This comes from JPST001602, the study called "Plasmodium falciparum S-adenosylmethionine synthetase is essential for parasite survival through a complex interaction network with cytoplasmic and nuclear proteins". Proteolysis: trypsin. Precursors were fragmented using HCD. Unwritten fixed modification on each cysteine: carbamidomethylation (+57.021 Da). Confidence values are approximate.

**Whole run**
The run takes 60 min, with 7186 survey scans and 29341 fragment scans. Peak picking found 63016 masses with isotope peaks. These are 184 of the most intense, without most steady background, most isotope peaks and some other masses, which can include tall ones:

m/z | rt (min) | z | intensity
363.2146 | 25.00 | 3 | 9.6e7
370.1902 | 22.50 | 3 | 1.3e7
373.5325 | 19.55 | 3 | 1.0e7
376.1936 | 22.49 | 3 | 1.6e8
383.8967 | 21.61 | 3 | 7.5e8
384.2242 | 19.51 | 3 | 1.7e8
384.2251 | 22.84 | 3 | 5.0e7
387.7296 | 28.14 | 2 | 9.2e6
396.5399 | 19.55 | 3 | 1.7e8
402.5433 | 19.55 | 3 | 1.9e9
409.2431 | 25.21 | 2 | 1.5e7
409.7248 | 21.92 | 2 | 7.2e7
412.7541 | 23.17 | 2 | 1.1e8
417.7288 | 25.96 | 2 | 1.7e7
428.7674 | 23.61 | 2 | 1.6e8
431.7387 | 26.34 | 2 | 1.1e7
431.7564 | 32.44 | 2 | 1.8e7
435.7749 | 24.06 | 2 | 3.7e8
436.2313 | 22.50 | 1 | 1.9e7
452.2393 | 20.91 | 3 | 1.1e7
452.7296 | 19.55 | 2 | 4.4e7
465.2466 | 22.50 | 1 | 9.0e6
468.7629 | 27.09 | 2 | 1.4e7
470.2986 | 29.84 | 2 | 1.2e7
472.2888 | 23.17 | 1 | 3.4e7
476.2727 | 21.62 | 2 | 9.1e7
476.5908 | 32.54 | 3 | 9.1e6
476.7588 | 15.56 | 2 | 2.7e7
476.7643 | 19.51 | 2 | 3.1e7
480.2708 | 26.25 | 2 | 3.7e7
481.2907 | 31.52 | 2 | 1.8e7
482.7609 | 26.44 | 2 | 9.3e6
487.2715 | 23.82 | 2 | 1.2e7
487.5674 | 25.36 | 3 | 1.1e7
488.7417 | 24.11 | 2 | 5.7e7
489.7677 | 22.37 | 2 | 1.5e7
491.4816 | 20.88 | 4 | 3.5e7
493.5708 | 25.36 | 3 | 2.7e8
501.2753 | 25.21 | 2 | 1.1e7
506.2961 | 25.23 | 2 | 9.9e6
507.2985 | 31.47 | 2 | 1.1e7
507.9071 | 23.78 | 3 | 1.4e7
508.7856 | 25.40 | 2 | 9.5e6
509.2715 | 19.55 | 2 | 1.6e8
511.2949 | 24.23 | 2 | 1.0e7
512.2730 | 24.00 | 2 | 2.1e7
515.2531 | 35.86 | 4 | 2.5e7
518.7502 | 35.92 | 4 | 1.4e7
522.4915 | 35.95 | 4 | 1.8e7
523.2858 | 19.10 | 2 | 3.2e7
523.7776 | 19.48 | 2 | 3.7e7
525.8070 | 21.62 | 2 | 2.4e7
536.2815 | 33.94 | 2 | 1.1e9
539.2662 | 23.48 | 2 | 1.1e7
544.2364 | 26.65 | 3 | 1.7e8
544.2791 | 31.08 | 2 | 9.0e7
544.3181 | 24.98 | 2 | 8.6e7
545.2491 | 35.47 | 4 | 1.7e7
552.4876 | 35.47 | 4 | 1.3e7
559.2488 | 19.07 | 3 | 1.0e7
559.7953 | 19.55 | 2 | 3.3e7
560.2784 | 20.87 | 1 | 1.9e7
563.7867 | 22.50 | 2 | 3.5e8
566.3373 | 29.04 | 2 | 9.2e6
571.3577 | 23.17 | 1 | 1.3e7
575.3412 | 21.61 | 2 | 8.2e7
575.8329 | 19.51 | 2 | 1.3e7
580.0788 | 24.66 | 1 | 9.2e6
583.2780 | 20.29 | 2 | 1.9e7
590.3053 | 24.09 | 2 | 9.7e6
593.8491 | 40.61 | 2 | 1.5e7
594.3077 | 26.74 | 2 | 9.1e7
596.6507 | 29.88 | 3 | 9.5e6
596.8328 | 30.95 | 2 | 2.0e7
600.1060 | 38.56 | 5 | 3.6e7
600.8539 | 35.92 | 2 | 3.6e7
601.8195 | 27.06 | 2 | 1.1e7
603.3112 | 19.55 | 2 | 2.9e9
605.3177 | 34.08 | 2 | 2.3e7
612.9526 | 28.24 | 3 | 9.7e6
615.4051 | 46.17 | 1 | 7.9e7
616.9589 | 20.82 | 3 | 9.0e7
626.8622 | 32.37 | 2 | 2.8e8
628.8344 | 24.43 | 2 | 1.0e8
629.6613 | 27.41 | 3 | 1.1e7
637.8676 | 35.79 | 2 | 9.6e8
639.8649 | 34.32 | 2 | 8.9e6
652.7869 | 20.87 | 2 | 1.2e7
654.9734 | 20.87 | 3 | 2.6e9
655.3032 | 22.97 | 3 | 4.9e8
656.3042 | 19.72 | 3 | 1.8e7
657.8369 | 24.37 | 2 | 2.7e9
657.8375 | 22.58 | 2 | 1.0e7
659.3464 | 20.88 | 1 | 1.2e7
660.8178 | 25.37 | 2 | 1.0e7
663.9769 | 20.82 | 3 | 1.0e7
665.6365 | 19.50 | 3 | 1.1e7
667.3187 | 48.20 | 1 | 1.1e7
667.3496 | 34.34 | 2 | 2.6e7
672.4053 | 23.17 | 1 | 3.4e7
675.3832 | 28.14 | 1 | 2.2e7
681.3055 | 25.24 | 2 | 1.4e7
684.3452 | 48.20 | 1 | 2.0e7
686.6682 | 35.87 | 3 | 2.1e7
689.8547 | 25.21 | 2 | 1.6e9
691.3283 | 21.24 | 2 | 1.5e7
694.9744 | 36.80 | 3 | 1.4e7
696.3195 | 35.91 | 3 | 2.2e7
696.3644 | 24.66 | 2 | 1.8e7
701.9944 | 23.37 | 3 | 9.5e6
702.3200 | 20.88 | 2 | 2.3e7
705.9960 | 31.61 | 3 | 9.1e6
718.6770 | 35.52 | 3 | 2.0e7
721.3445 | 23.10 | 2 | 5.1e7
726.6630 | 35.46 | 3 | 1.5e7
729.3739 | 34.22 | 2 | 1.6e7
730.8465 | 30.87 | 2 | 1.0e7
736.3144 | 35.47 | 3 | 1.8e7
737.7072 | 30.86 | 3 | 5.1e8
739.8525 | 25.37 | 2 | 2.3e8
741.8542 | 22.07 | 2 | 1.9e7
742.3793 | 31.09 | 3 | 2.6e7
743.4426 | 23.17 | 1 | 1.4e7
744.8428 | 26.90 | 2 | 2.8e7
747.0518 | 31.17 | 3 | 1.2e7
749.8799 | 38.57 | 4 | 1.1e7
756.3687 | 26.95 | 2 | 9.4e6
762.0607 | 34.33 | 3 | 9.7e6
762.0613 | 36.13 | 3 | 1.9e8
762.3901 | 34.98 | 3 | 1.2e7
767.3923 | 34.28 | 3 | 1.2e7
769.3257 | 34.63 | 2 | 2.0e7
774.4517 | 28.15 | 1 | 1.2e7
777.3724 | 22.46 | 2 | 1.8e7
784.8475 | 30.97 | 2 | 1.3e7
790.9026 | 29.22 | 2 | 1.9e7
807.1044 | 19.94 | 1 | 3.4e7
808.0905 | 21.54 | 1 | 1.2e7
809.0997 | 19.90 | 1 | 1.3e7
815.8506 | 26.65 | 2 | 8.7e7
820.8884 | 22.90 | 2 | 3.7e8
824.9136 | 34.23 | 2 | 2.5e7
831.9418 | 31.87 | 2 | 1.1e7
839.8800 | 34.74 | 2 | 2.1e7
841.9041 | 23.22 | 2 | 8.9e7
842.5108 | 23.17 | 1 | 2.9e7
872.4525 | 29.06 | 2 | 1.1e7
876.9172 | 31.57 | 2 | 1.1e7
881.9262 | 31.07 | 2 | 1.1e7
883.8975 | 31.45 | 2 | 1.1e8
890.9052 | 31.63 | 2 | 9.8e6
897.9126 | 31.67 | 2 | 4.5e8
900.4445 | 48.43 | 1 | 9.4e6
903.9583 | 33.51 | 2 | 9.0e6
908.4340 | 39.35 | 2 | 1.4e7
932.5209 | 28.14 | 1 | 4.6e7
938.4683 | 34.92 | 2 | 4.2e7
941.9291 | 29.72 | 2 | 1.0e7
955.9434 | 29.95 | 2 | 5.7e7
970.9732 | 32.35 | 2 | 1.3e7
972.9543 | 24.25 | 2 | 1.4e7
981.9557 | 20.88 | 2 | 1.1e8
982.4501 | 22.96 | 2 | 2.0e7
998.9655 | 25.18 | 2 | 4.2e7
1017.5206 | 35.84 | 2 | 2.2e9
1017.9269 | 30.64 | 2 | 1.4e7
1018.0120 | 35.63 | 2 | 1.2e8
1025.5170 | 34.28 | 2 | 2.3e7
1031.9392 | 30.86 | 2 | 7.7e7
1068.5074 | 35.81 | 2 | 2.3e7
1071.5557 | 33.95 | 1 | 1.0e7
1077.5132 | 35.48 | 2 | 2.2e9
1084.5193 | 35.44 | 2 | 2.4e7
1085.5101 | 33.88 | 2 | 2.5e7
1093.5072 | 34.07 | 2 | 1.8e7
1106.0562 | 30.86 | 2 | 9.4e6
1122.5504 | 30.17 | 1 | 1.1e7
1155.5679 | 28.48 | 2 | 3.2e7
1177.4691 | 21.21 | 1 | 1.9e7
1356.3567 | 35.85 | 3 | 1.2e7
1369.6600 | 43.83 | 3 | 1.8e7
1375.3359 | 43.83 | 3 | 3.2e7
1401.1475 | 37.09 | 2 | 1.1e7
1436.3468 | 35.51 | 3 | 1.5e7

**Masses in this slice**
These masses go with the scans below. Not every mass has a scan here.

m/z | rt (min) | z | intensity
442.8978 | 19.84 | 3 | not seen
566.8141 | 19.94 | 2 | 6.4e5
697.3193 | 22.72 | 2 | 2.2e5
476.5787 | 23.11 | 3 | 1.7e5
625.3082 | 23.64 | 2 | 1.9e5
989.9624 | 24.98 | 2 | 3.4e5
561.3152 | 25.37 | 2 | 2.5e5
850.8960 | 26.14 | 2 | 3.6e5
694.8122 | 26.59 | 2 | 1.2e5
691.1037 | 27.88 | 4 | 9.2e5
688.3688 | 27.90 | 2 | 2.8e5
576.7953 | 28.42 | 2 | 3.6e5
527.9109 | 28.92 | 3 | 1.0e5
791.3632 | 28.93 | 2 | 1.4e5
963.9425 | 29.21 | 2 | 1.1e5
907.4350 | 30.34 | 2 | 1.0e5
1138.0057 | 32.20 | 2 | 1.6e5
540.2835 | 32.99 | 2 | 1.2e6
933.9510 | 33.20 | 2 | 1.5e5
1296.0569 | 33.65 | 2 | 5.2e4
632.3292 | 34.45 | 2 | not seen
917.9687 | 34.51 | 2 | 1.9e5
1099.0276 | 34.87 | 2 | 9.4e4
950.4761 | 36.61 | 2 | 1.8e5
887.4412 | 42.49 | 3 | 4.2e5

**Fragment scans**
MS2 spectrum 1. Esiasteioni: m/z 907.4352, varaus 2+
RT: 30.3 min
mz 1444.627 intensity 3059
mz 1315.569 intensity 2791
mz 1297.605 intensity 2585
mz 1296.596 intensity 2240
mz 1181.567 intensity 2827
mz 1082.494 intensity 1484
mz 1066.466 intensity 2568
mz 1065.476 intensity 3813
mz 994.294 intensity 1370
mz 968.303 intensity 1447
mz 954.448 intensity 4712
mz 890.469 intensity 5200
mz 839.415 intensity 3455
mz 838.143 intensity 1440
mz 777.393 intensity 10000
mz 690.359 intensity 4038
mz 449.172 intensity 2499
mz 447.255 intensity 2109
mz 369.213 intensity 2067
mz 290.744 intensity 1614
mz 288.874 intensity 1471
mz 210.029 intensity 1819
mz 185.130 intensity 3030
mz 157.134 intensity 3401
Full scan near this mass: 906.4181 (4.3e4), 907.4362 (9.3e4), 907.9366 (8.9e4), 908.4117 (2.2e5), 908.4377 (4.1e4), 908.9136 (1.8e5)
Shortlist:
1. AITTMDVQN[Deamidated]SYDDVLK | 0.90
Annotation: y8 (954.448); y9-17 (1065.476); y7 (839.415); a2 (157.134); b2 (185.130); y10 (1181.567); y11+i (1297.605); int TTMD (449.172); y11 (1296.596); b4-18 (369.213); y9 (1082.494)

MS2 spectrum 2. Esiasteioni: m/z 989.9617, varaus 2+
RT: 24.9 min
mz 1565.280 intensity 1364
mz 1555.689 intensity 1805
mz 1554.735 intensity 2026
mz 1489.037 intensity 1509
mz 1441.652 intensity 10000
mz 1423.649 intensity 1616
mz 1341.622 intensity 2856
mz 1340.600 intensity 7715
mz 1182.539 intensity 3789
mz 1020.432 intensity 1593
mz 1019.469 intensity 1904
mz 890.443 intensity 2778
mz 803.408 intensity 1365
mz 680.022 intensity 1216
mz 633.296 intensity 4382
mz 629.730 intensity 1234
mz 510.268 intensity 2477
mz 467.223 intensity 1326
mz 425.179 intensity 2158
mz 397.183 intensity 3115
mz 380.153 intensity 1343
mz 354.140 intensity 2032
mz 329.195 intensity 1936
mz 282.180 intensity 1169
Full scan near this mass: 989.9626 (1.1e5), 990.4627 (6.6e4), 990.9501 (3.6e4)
Shortlist: unassigned

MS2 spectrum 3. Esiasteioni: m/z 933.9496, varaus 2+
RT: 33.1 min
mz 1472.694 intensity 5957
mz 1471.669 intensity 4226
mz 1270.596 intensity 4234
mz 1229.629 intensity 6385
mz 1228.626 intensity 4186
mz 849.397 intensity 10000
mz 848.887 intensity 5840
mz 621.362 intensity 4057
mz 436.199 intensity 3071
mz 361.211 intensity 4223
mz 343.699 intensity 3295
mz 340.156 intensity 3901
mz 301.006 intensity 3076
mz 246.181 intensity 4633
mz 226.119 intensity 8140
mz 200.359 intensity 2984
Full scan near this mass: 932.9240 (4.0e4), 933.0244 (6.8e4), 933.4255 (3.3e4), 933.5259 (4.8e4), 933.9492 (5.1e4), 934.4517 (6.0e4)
Shortlist:
1. AVPQNSGSNFDEFLDVK | 0.90
Annotation: y15(2+) (848.887); y2 (246.181); y11 (1270.596); y13 (1471.669); y3 (361.211); y5 (621.362)

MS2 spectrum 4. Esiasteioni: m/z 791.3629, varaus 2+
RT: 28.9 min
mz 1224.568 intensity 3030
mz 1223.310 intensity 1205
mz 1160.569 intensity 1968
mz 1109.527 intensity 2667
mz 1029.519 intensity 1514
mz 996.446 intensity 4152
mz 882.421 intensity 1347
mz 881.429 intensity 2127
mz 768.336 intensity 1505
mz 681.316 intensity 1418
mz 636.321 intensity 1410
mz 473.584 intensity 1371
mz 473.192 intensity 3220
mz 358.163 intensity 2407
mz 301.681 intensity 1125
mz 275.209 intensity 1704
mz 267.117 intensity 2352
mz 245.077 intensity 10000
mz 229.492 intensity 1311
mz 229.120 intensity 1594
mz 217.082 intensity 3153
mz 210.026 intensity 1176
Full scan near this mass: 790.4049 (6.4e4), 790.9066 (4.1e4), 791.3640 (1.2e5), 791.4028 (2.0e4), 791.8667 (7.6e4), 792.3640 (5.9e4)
Shortlist:
1. DELDIDLSCMDKK | 0.99
Annotation: b2 (245.077); y8 (996.446); b4 (473.192); a2 (217.082); y10 (1224.568); y9 (1109.527); b3 (358.163); y7 (881.429); y2 (275.209); int LD (229.120); y6 (768.336); y5 (681.316)

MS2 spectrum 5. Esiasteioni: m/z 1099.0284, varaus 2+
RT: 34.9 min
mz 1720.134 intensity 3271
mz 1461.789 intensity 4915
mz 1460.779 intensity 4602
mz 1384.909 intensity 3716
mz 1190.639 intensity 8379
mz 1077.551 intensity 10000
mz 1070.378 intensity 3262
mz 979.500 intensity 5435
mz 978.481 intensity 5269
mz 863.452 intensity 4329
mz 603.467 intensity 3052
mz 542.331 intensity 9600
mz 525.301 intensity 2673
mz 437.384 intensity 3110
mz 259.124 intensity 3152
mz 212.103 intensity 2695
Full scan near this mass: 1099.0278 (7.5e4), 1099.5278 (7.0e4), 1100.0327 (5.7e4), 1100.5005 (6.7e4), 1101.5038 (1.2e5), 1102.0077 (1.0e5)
Shortlist:
1. ESNENYGNVLVDFSSPNIAK | 0.90
Annotation: y10 (1077.551); y5 (542.331); y11 (1190.639); y9 (978.481); y14+i (1461.789); y14 (1460.779); y8 (863.452); int PN (212.103); y5-17 (525.301)

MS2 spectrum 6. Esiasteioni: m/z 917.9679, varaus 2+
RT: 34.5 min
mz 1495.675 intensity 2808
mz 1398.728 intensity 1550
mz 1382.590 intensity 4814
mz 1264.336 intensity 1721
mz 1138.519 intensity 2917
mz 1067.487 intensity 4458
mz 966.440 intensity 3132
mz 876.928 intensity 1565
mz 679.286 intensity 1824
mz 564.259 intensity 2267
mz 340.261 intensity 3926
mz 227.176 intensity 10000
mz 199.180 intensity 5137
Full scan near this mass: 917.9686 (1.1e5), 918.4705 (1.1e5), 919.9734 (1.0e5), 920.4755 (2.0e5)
Shortlist:
1. ILLLDEATSSLDSNSEK | 0.99
Annotation: b2 (227.176); a2 (199.180); y13 (1382.590); y10 (1067.487); b3 (340.261); y9 (966.440); y11 (1138.519); y14 (1495.675); y5 (564.259); y6 (679.286)

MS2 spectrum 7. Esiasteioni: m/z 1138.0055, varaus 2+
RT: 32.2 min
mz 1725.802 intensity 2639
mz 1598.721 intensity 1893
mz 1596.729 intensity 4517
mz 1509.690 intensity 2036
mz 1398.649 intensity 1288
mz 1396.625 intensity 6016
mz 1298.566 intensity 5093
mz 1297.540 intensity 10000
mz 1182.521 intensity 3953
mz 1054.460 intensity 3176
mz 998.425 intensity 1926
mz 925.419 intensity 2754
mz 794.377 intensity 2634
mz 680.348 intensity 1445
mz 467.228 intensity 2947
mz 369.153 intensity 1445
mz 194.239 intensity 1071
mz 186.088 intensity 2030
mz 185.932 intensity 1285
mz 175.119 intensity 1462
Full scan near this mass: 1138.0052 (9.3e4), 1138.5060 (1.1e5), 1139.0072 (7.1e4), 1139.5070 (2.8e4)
Shortlist:
1. NASNYESLVDQEMNNVYER | 0.99
Annotation: y10 (1297.540); y11 (1396.625); y13 (1596.729); y9 (1182.521); y8 (1054.460); y3 (467.228); y7 (925.419); y14 (1725.802); y6 (794.377); y12 (1509.690); b2 (186.088); y1 (175.119); b4-18 (369.153); y5 (680.348)

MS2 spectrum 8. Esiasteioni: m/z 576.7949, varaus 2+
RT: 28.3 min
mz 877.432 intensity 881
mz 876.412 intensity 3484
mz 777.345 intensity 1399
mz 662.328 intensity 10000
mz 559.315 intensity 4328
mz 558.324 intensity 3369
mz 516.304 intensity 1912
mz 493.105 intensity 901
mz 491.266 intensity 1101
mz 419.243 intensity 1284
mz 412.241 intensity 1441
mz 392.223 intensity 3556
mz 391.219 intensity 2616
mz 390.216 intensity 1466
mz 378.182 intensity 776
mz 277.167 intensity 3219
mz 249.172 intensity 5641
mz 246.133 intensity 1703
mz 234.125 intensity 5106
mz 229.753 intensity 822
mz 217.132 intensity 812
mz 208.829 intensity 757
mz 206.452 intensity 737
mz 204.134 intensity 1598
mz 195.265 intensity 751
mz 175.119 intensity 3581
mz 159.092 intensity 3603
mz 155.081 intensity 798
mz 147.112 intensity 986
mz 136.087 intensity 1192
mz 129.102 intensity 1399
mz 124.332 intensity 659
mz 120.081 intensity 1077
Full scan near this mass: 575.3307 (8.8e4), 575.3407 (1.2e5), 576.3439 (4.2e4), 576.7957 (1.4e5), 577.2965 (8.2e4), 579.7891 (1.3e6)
Shortlist: unassigned

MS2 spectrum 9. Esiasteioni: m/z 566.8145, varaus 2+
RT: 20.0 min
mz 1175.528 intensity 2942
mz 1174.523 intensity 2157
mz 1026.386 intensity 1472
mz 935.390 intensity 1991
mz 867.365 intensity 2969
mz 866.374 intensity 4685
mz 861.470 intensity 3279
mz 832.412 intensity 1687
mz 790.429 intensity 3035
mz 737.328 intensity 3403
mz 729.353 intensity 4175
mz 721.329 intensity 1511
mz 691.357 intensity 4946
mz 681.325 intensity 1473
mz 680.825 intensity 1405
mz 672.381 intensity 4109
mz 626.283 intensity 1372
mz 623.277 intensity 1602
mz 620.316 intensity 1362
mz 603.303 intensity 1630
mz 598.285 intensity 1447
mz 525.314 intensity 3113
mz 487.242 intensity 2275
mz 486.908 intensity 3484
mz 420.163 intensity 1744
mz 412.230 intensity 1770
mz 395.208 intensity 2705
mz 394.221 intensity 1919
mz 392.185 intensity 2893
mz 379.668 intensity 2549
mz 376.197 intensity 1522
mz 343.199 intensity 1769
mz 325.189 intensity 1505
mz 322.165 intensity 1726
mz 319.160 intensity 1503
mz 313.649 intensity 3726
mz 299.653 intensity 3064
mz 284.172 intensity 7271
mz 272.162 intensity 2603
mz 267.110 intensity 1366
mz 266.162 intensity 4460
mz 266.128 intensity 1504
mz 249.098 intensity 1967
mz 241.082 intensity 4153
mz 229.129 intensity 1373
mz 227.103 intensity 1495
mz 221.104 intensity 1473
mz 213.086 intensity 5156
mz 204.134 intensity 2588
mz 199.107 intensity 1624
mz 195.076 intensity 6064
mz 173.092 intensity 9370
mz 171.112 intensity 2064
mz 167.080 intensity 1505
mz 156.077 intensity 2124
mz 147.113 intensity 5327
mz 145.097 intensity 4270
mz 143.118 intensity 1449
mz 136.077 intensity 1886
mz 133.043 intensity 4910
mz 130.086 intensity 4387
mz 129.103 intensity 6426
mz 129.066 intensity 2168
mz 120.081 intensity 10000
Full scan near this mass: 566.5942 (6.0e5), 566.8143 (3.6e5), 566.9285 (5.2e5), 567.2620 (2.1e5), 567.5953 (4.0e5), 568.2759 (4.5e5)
Shortlist:
1. TAVAVATVTN[Deamidated]GK | 0.98
Annotation: b2 (173.092); y1-18 (129.103); y1 (147.113); y7 (691.357); y1-17 (130.086); a2 (145.097); y9 (861.470); y8 (790.429); b3 (272.162); y2 (204.134); b4 (343.199); y6-17 (603.303); b4-18 (325.189); y3 (319.160); y6 (620.316)

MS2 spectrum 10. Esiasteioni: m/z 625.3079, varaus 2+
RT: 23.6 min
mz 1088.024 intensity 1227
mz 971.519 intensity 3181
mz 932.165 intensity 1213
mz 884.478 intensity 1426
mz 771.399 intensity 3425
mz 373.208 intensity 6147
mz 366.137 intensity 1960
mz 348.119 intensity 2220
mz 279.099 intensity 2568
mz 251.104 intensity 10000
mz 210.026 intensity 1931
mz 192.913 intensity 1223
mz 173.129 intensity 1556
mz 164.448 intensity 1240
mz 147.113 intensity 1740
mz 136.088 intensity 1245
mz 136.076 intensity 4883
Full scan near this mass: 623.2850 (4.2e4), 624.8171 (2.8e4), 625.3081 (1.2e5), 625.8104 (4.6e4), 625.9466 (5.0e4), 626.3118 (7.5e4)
Shortlist:
1. DYSLGNNLPEK | 0.99
Annotation: a2 (251.104); y3 (373.208); immonium Y (136.076); y7 (771.399); y9 (971.519); b2 (279.099); b3-18 (348.119); b3 (366.137); y1 (147.113); y8 (884.478)

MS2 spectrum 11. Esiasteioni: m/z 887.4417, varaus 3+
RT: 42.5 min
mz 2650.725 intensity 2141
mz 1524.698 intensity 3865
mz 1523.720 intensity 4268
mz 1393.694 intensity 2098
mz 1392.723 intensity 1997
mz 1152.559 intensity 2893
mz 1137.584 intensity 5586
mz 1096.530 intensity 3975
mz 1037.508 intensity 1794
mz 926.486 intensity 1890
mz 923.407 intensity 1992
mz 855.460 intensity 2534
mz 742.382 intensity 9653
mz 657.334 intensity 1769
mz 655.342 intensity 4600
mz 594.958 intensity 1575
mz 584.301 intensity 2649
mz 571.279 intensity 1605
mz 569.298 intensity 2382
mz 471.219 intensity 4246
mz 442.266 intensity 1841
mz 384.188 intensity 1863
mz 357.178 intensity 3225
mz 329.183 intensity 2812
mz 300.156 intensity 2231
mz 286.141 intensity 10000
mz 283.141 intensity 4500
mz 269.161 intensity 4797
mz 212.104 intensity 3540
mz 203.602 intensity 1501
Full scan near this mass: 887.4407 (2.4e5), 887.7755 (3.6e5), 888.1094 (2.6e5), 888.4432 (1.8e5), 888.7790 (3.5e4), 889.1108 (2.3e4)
Shortlist:
1. VADALTNAVAHVDDMPNALSALSDLH | 0.90
Annotation: b3 (286.141); y7 (742.382); y11 (1137.584); y2 (269.161); y6 (655.342); int PNA (283.141); b15 (1523.720); y4 (471.219); int PN (212.104); b4 (357.178); y22(2+) (1152.559); a4 (329.183); y5 (584.301); b9 (855.460); y11(2+) (569.298); int DAL (300.156); b10 (926.486); y3 (384.188)

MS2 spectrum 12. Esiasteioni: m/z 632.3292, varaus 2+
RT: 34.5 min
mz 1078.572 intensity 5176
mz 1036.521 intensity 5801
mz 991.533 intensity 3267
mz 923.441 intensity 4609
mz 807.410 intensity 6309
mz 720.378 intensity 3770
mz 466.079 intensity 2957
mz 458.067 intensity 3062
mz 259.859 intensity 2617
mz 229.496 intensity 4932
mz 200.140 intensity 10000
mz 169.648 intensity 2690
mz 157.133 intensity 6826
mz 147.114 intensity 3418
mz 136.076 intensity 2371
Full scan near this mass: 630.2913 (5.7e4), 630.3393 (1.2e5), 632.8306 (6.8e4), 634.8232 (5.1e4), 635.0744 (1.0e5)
Shortlist:
1. NLINHTNYFK | 0.85
Annotation: a2 (200.140); b7 (807.410); y8 (1036.521); y7 (923.441); y1 (147.114); immonium Y (136.076)

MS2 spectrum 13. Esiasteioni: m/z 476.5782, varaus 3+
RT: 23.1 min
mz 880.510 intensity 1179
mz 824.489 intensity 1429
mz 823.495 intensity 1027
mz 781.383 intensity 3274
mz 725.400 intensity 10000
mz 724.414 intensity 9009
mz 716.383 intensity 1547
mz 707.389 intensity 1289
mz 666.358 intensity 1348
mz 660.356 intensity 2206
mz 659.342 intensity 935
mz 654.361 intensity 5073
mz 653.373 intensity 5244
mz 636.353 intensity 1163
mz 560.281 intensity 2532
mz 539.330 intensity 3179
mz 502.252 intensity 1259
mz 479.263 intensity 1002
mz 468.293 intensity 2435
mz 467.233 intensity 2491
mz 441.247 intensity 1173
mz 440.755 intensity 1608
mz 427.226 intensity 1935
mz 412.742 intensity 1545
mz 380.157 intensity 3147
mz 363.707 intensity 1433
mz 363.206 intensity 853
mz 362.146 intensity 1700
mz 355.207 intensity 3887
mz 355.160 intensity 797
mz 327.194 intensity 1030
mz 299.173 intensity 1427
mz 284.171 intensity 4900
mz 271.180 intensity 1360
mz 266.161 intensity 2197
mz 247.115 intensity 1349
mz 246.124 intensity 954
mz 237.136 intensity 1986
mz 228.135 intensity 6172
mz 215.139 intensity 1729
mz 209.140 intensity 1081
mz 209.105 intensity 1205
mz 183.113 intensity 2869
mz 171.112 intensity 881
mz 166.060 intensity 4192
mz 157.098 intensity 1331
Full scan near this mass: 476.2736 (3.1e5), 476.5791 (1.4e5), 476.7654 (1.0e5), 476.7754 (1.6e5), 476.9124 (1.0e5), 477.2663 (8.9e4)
Shortlist:
1. AGGAAPDYWALAHK | 0.85
Annotation: y6 (725.400); y2 (284.171); y3 (355.207); y5 (539.330); y4 (468.293); y2-18 (266.161); y8(2+) (502.252); y6(2+) (363.206); int AAPD (355.160)

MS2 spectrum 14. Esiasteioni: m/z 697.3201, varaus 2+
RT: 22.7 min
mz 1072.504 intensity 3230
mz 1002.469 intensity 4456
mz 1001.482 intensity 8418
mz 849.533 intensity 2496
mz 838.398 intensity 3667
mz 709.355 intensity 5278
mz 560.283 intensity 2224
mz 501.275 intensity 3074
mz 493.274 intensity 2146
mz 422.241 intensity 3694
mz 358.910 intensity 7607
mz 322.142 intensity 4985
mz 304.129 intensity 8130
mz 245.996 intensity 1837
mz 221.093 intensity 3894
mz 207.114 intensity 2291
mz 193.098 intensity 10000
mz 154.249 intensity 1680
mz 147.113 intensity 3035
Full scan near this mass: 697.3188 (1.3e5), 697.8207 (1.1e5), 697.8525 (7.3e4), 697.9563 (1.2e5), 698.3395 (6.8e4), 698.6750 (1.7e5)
Shortlist:
1. GYTAYESEAFQK | 0.99
Annotation: a2 (193.098); b3-18 (304.129); y6 (709.355); b3 (322.142); b2 (221.093); y3 (422.241); y7 (838.398); y9 (1072.504); y1 (147.113); y4 (493.274)

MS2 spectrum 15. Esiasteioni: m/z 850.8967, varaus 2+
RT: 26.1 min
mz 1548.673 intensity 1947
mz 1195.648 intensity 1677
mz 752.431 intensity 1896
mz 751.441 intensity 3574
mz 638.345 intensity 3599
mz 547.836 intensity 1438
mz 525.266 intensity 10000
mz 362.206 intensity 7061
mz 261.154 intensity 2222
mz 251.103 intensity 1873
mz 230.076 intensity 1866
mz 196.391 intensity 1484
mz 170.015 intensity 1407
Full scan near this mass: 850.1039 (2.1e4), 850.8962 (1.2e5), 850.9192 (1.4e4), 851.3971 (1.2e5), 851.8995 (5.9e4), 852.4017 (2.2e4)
Shortlist:
1. YDNNDDNVLLYTNK | 0.90
Annotation: y4 (525.266); y3 (362.206); y5 (638.345); y6 (751.441); y2 (261.154); a2 (251.103); int DN (230.076)

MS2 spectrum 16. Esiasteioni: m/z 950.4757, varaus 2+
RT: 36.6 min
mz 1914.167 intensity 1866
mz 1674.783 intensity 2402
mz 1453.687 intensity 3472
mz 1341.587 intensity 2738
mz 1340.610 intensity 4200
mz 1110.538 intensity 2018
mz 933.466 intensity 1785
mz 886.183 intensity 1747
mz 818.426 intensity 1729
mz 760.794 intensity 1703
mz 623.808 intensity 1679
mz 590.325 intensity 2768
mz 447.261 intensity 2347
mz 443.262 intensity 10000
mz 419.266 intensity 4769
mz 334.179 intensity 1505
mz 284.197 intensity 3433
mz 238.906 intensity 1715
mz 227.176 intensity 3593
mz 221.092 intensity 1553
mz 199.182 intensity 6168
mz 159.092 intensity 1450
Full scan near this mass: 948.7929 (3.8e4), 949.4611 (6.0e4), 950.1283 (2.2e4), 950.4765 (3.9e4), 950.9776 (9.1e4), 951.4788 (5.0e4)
Shortlist:
1. IIGYIDDYEIDFPQAK | 0.99
Annotation: y4 (443.262); a2 (199.182); a4 (419.266); y11 (1340.610); b2 (227.176); y12 (1453.687); b3 (284.197); y5 (590.325); b4 (447.261); y9 (1110.538); y7 (818.426); int GY (221.092)

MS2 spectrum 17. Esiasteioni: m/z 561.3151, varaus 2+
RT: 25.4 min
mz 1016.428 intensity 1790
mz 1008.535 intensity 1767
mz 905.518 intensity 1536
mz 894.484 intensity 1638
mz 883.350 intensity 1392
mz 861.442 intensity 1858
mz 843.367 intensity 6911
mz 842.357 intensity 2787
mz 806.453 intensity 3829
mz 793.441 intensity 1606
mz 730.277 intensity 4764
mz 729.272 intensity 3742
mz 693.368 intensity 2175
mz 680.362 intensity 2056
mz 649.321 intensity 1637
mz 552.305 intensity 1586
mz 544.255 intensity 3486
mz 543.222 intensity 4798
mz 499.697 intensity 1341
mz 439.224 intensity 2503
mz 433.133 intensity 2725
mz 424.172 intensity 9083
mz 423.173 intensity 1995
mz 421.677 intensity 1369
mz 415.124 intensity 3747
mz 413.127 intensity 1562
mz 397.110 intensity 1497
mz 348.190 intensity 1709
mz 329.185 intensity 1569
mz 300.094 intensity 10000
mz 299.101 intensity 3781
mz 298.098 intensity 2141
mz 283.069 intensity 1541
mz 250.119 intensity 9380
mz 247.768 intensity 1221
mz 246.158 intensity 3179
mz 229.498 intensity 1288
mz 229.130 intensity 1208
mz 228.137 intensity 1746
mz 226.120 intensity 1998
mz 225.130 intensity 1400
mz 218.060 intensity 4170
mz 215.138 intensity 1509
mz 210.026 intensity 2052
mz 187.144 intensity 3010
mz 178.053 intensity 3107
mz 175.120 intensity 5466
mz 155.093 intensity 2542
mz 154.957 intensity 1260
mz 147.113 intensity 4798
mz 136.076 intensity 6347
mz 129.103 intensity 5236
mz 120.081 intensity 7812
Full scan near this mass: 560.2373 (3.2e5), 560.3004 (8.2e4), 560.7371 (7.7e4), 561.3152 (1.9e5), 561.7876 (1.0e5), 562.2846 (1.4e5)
Shortlist:
1. INTLQIYEK | 0.99
Annotation: immonium Y (136.076); y1-18 (129.103); y1 (147.113); y3 (439.224); y5 (680.362); y8 (1008.535); b2 (228.137); y7 (894.484); y6 (793.441); y4 (552.305); b3 (329.185)

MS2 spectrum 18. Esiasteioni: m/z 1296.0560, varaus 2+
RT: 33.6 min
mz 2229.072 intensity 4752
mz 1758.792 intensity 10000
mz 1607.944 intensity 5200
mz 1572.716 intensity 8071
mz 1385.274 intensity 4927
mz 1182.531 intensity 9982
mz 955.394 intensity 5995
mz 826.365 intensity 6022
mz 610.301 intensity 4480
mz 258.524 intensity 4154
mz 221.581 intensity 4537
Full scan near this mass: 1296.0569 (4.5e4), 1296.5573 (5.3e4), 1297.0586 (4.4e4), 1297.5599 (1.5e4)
Shortlist:
1. NSWGSDWGEGGYINLETDENGYK | 0.60
Annotation: y16 (1758.792); y10 (1182.531); y14 (1572.716); y7 (826.365); y8 (955.394)

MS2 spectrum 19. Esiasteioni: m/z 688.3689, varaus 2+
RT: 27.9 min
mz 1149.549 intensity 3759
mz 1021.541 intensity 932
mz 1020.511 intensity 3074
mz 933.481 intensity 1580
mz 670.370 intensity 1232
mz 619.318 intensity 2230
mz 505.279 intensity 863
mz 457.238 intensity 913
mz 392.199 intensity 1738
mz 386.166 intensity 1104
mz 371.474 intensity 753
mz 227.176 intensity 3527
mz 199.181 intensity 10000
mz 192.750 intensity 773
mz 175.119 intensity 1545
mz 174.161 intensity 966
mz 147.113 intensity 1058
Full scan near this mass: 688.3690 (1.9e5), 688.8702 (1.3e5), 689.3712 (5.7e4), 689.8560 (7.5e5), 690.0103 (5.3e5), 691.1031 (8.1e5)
Shortlist:
1. LIESNSINLNMK | 0.99
Annotation: a2 (199.181); y10 (1149.549); b2 (227.176); y9 (1020.511); y5 (619.318); y3 (392.199); y8 (933.481); y1 (147.113); y4 (505.279)

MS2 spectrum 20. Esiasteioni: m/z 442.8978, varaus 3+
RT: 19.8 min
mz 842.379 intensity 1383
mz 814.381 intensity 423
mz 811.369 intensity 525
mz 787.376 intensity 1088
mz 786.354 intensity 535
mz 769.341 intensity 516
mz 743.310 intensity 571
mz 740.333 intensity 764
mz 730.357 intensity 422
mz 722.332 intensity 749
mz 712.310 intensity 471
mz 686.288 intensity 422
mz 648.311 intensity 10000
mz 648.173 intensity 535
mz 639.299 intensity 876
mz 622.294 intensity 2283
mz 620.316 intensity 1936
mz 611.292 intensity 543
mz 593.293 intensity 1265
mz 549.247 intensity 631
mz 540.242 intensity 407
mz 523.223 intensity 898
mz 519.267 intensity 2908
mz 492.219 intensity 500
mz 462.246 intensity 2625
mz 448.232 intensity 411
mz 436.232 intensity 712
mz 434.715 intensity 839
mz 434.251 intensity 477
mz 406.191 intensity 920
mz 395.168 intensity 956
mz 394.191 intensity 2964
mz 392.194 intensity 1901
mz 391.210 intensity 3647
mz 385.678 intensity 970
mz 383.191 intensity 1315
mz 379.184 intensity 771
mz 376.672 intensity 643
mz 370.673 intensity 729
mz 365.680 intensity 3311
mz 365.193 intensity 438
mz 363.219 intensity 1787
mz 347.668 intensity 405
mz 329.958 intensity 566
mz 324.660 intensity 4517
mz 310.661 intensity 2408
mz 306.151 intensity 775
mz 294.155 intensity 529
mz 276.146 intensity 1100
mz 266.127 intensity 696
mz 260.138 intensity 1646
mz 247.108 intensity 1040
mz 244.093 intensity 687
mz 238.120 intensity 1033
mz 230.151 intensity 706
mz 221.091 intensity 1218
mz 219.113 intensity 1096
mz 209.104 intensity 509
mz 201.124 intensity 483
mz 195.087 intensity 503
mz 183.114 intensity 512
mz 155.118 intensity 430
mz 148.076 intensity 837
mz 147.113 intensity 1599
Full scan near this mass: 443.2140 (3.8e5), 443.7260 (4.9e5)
Shortlist: not identified

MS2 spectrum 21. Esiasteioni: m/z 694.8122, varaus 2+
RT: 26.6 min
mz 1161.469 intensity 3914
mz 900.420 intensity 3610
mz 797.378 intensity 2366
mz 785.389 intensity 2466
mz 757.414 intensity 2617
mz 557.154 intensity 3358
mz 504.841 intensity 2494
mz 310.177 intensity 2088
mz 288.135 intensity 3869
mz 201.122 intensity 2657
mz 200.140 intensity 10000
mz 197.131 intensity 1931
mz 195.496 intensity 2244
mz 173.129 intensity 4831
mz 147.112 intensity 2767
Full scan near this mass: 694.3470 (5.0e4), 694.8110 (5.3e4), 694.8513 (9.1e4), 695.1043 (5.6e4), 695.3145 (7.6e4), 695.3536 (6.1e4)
Shortlist:
1. NLTCDFNDVYK | 0.99
Annotation: a2 (200.140); y9 (1161.469); y7 (900.420); y1 (147.112); y6 (785.389); y2 (310.177)

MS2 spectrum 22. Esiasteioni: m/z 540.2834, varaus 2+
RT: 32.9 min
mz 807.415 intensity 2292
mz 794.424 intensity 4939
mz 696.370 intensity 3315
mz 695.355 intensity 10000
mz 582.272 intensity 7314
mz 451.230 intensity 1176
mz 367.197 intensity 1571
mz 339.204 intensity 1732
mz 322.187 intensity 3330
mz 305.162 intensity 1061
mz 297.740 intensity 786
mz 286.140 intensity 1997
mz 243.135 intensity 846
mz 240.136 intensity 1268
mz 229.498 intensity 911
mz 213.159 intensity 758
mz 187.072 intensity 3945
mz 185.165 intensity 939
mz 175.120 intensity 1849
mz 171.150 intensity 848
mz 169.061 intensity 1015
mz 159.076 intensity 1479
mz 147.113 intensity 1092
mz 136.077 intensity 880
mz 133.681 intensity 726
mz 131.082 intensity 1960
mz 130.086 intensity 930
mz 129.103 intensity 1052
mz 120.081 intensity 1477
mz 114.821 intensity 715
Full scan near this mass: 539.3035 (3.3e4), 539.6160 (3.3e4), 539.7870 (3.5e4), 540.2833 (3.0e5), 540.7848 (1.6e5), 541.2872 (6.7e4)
Shortlist:
1. EGVVLMEFR | 0.99
Annotation: y5 (695.355); y4 (582.272); y6 (794.424); b2 (187.072); y2 (322.187); b3 (286.140); y1 (175.120); b4-18 (367.197); a2 (159.076); immonium F (120.081); y3 (451.230); y2-17 (305.162); b2-18 (169.061); int VL-28 (185.165); int VL (213.159)

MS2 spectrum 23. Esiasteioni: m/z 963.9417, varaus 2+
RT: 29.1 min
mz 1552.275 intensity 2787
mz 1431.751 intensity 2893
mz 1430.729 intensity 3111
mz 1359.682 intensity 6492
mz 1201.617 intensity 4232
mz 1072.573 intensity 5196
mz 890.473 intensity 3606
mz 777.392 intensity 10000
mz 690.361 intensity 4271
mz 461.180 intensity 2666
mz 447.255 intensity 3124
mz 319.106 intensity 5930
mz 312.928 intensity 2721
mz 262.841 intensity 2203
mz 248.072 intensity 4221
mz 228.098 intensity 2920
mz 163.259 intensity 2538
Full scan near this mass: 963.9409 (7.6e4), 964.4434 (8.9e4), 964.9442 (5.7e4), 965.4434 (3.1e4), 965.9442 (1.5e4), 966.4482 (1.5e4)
Shortlist:
1. TCGSDENTATLAKDKCR | 0.55
Annotation: y6 (777.392); b3 (319.106); y7 (890.473)

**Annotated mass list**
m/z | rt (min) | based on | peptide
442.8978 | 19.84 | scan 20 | unlabelled
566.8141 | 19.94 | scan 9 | TAVAVATVTN[Deamidated]GK
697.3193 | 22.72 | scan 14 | GYTAYESEAFQK
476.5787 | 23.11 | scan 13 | AGGAAPDYWALAHK
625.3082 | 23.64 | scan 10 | DYSLGNNLPEK
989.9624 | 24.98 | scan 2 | unlabelled
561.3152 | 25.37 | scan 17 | INTLQIYEK
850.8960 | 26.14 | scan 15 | YDNNDDNVLLYTNK
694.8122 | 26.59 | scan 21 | NLTCDFNDVYK
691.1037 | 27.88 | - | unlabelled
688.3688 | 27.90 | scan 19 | LIESNSINLNMK
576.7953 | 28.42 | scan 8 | unlabelled
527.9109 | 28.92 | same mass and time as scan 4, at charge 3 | DELDIDLSCMDKK
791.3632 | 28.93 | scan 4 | DELDIDLSCMDKK
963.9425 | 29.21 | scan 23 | TCGSDENTATLAKDKCR (uncertain)
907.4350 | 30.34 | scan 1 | AITTMDVQN[Deamidated]SYDDVLK
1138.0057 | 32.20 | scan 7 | NASNYESLVDQEMNNVYER
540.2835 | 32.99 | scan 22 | EGVVLMEFR
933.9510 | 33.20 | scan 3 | AVPQNSGSNFDEFLDVK
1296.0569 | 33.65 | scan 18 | NSWGSDWGEGGYINLETDENGYK (uncertain)
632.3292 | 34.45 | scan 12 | NLINHTNYFK
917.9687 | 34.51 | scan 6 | ILLLDEATSSLDSNSEK
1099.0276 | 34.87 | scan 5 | ESNENYGNVLVDFSSPNIAK
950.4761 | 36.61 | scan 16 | IIGYIDDYEIDFPQAK
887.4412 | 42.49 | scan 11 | VADALTNAVAHVDDMPNALSALSDLH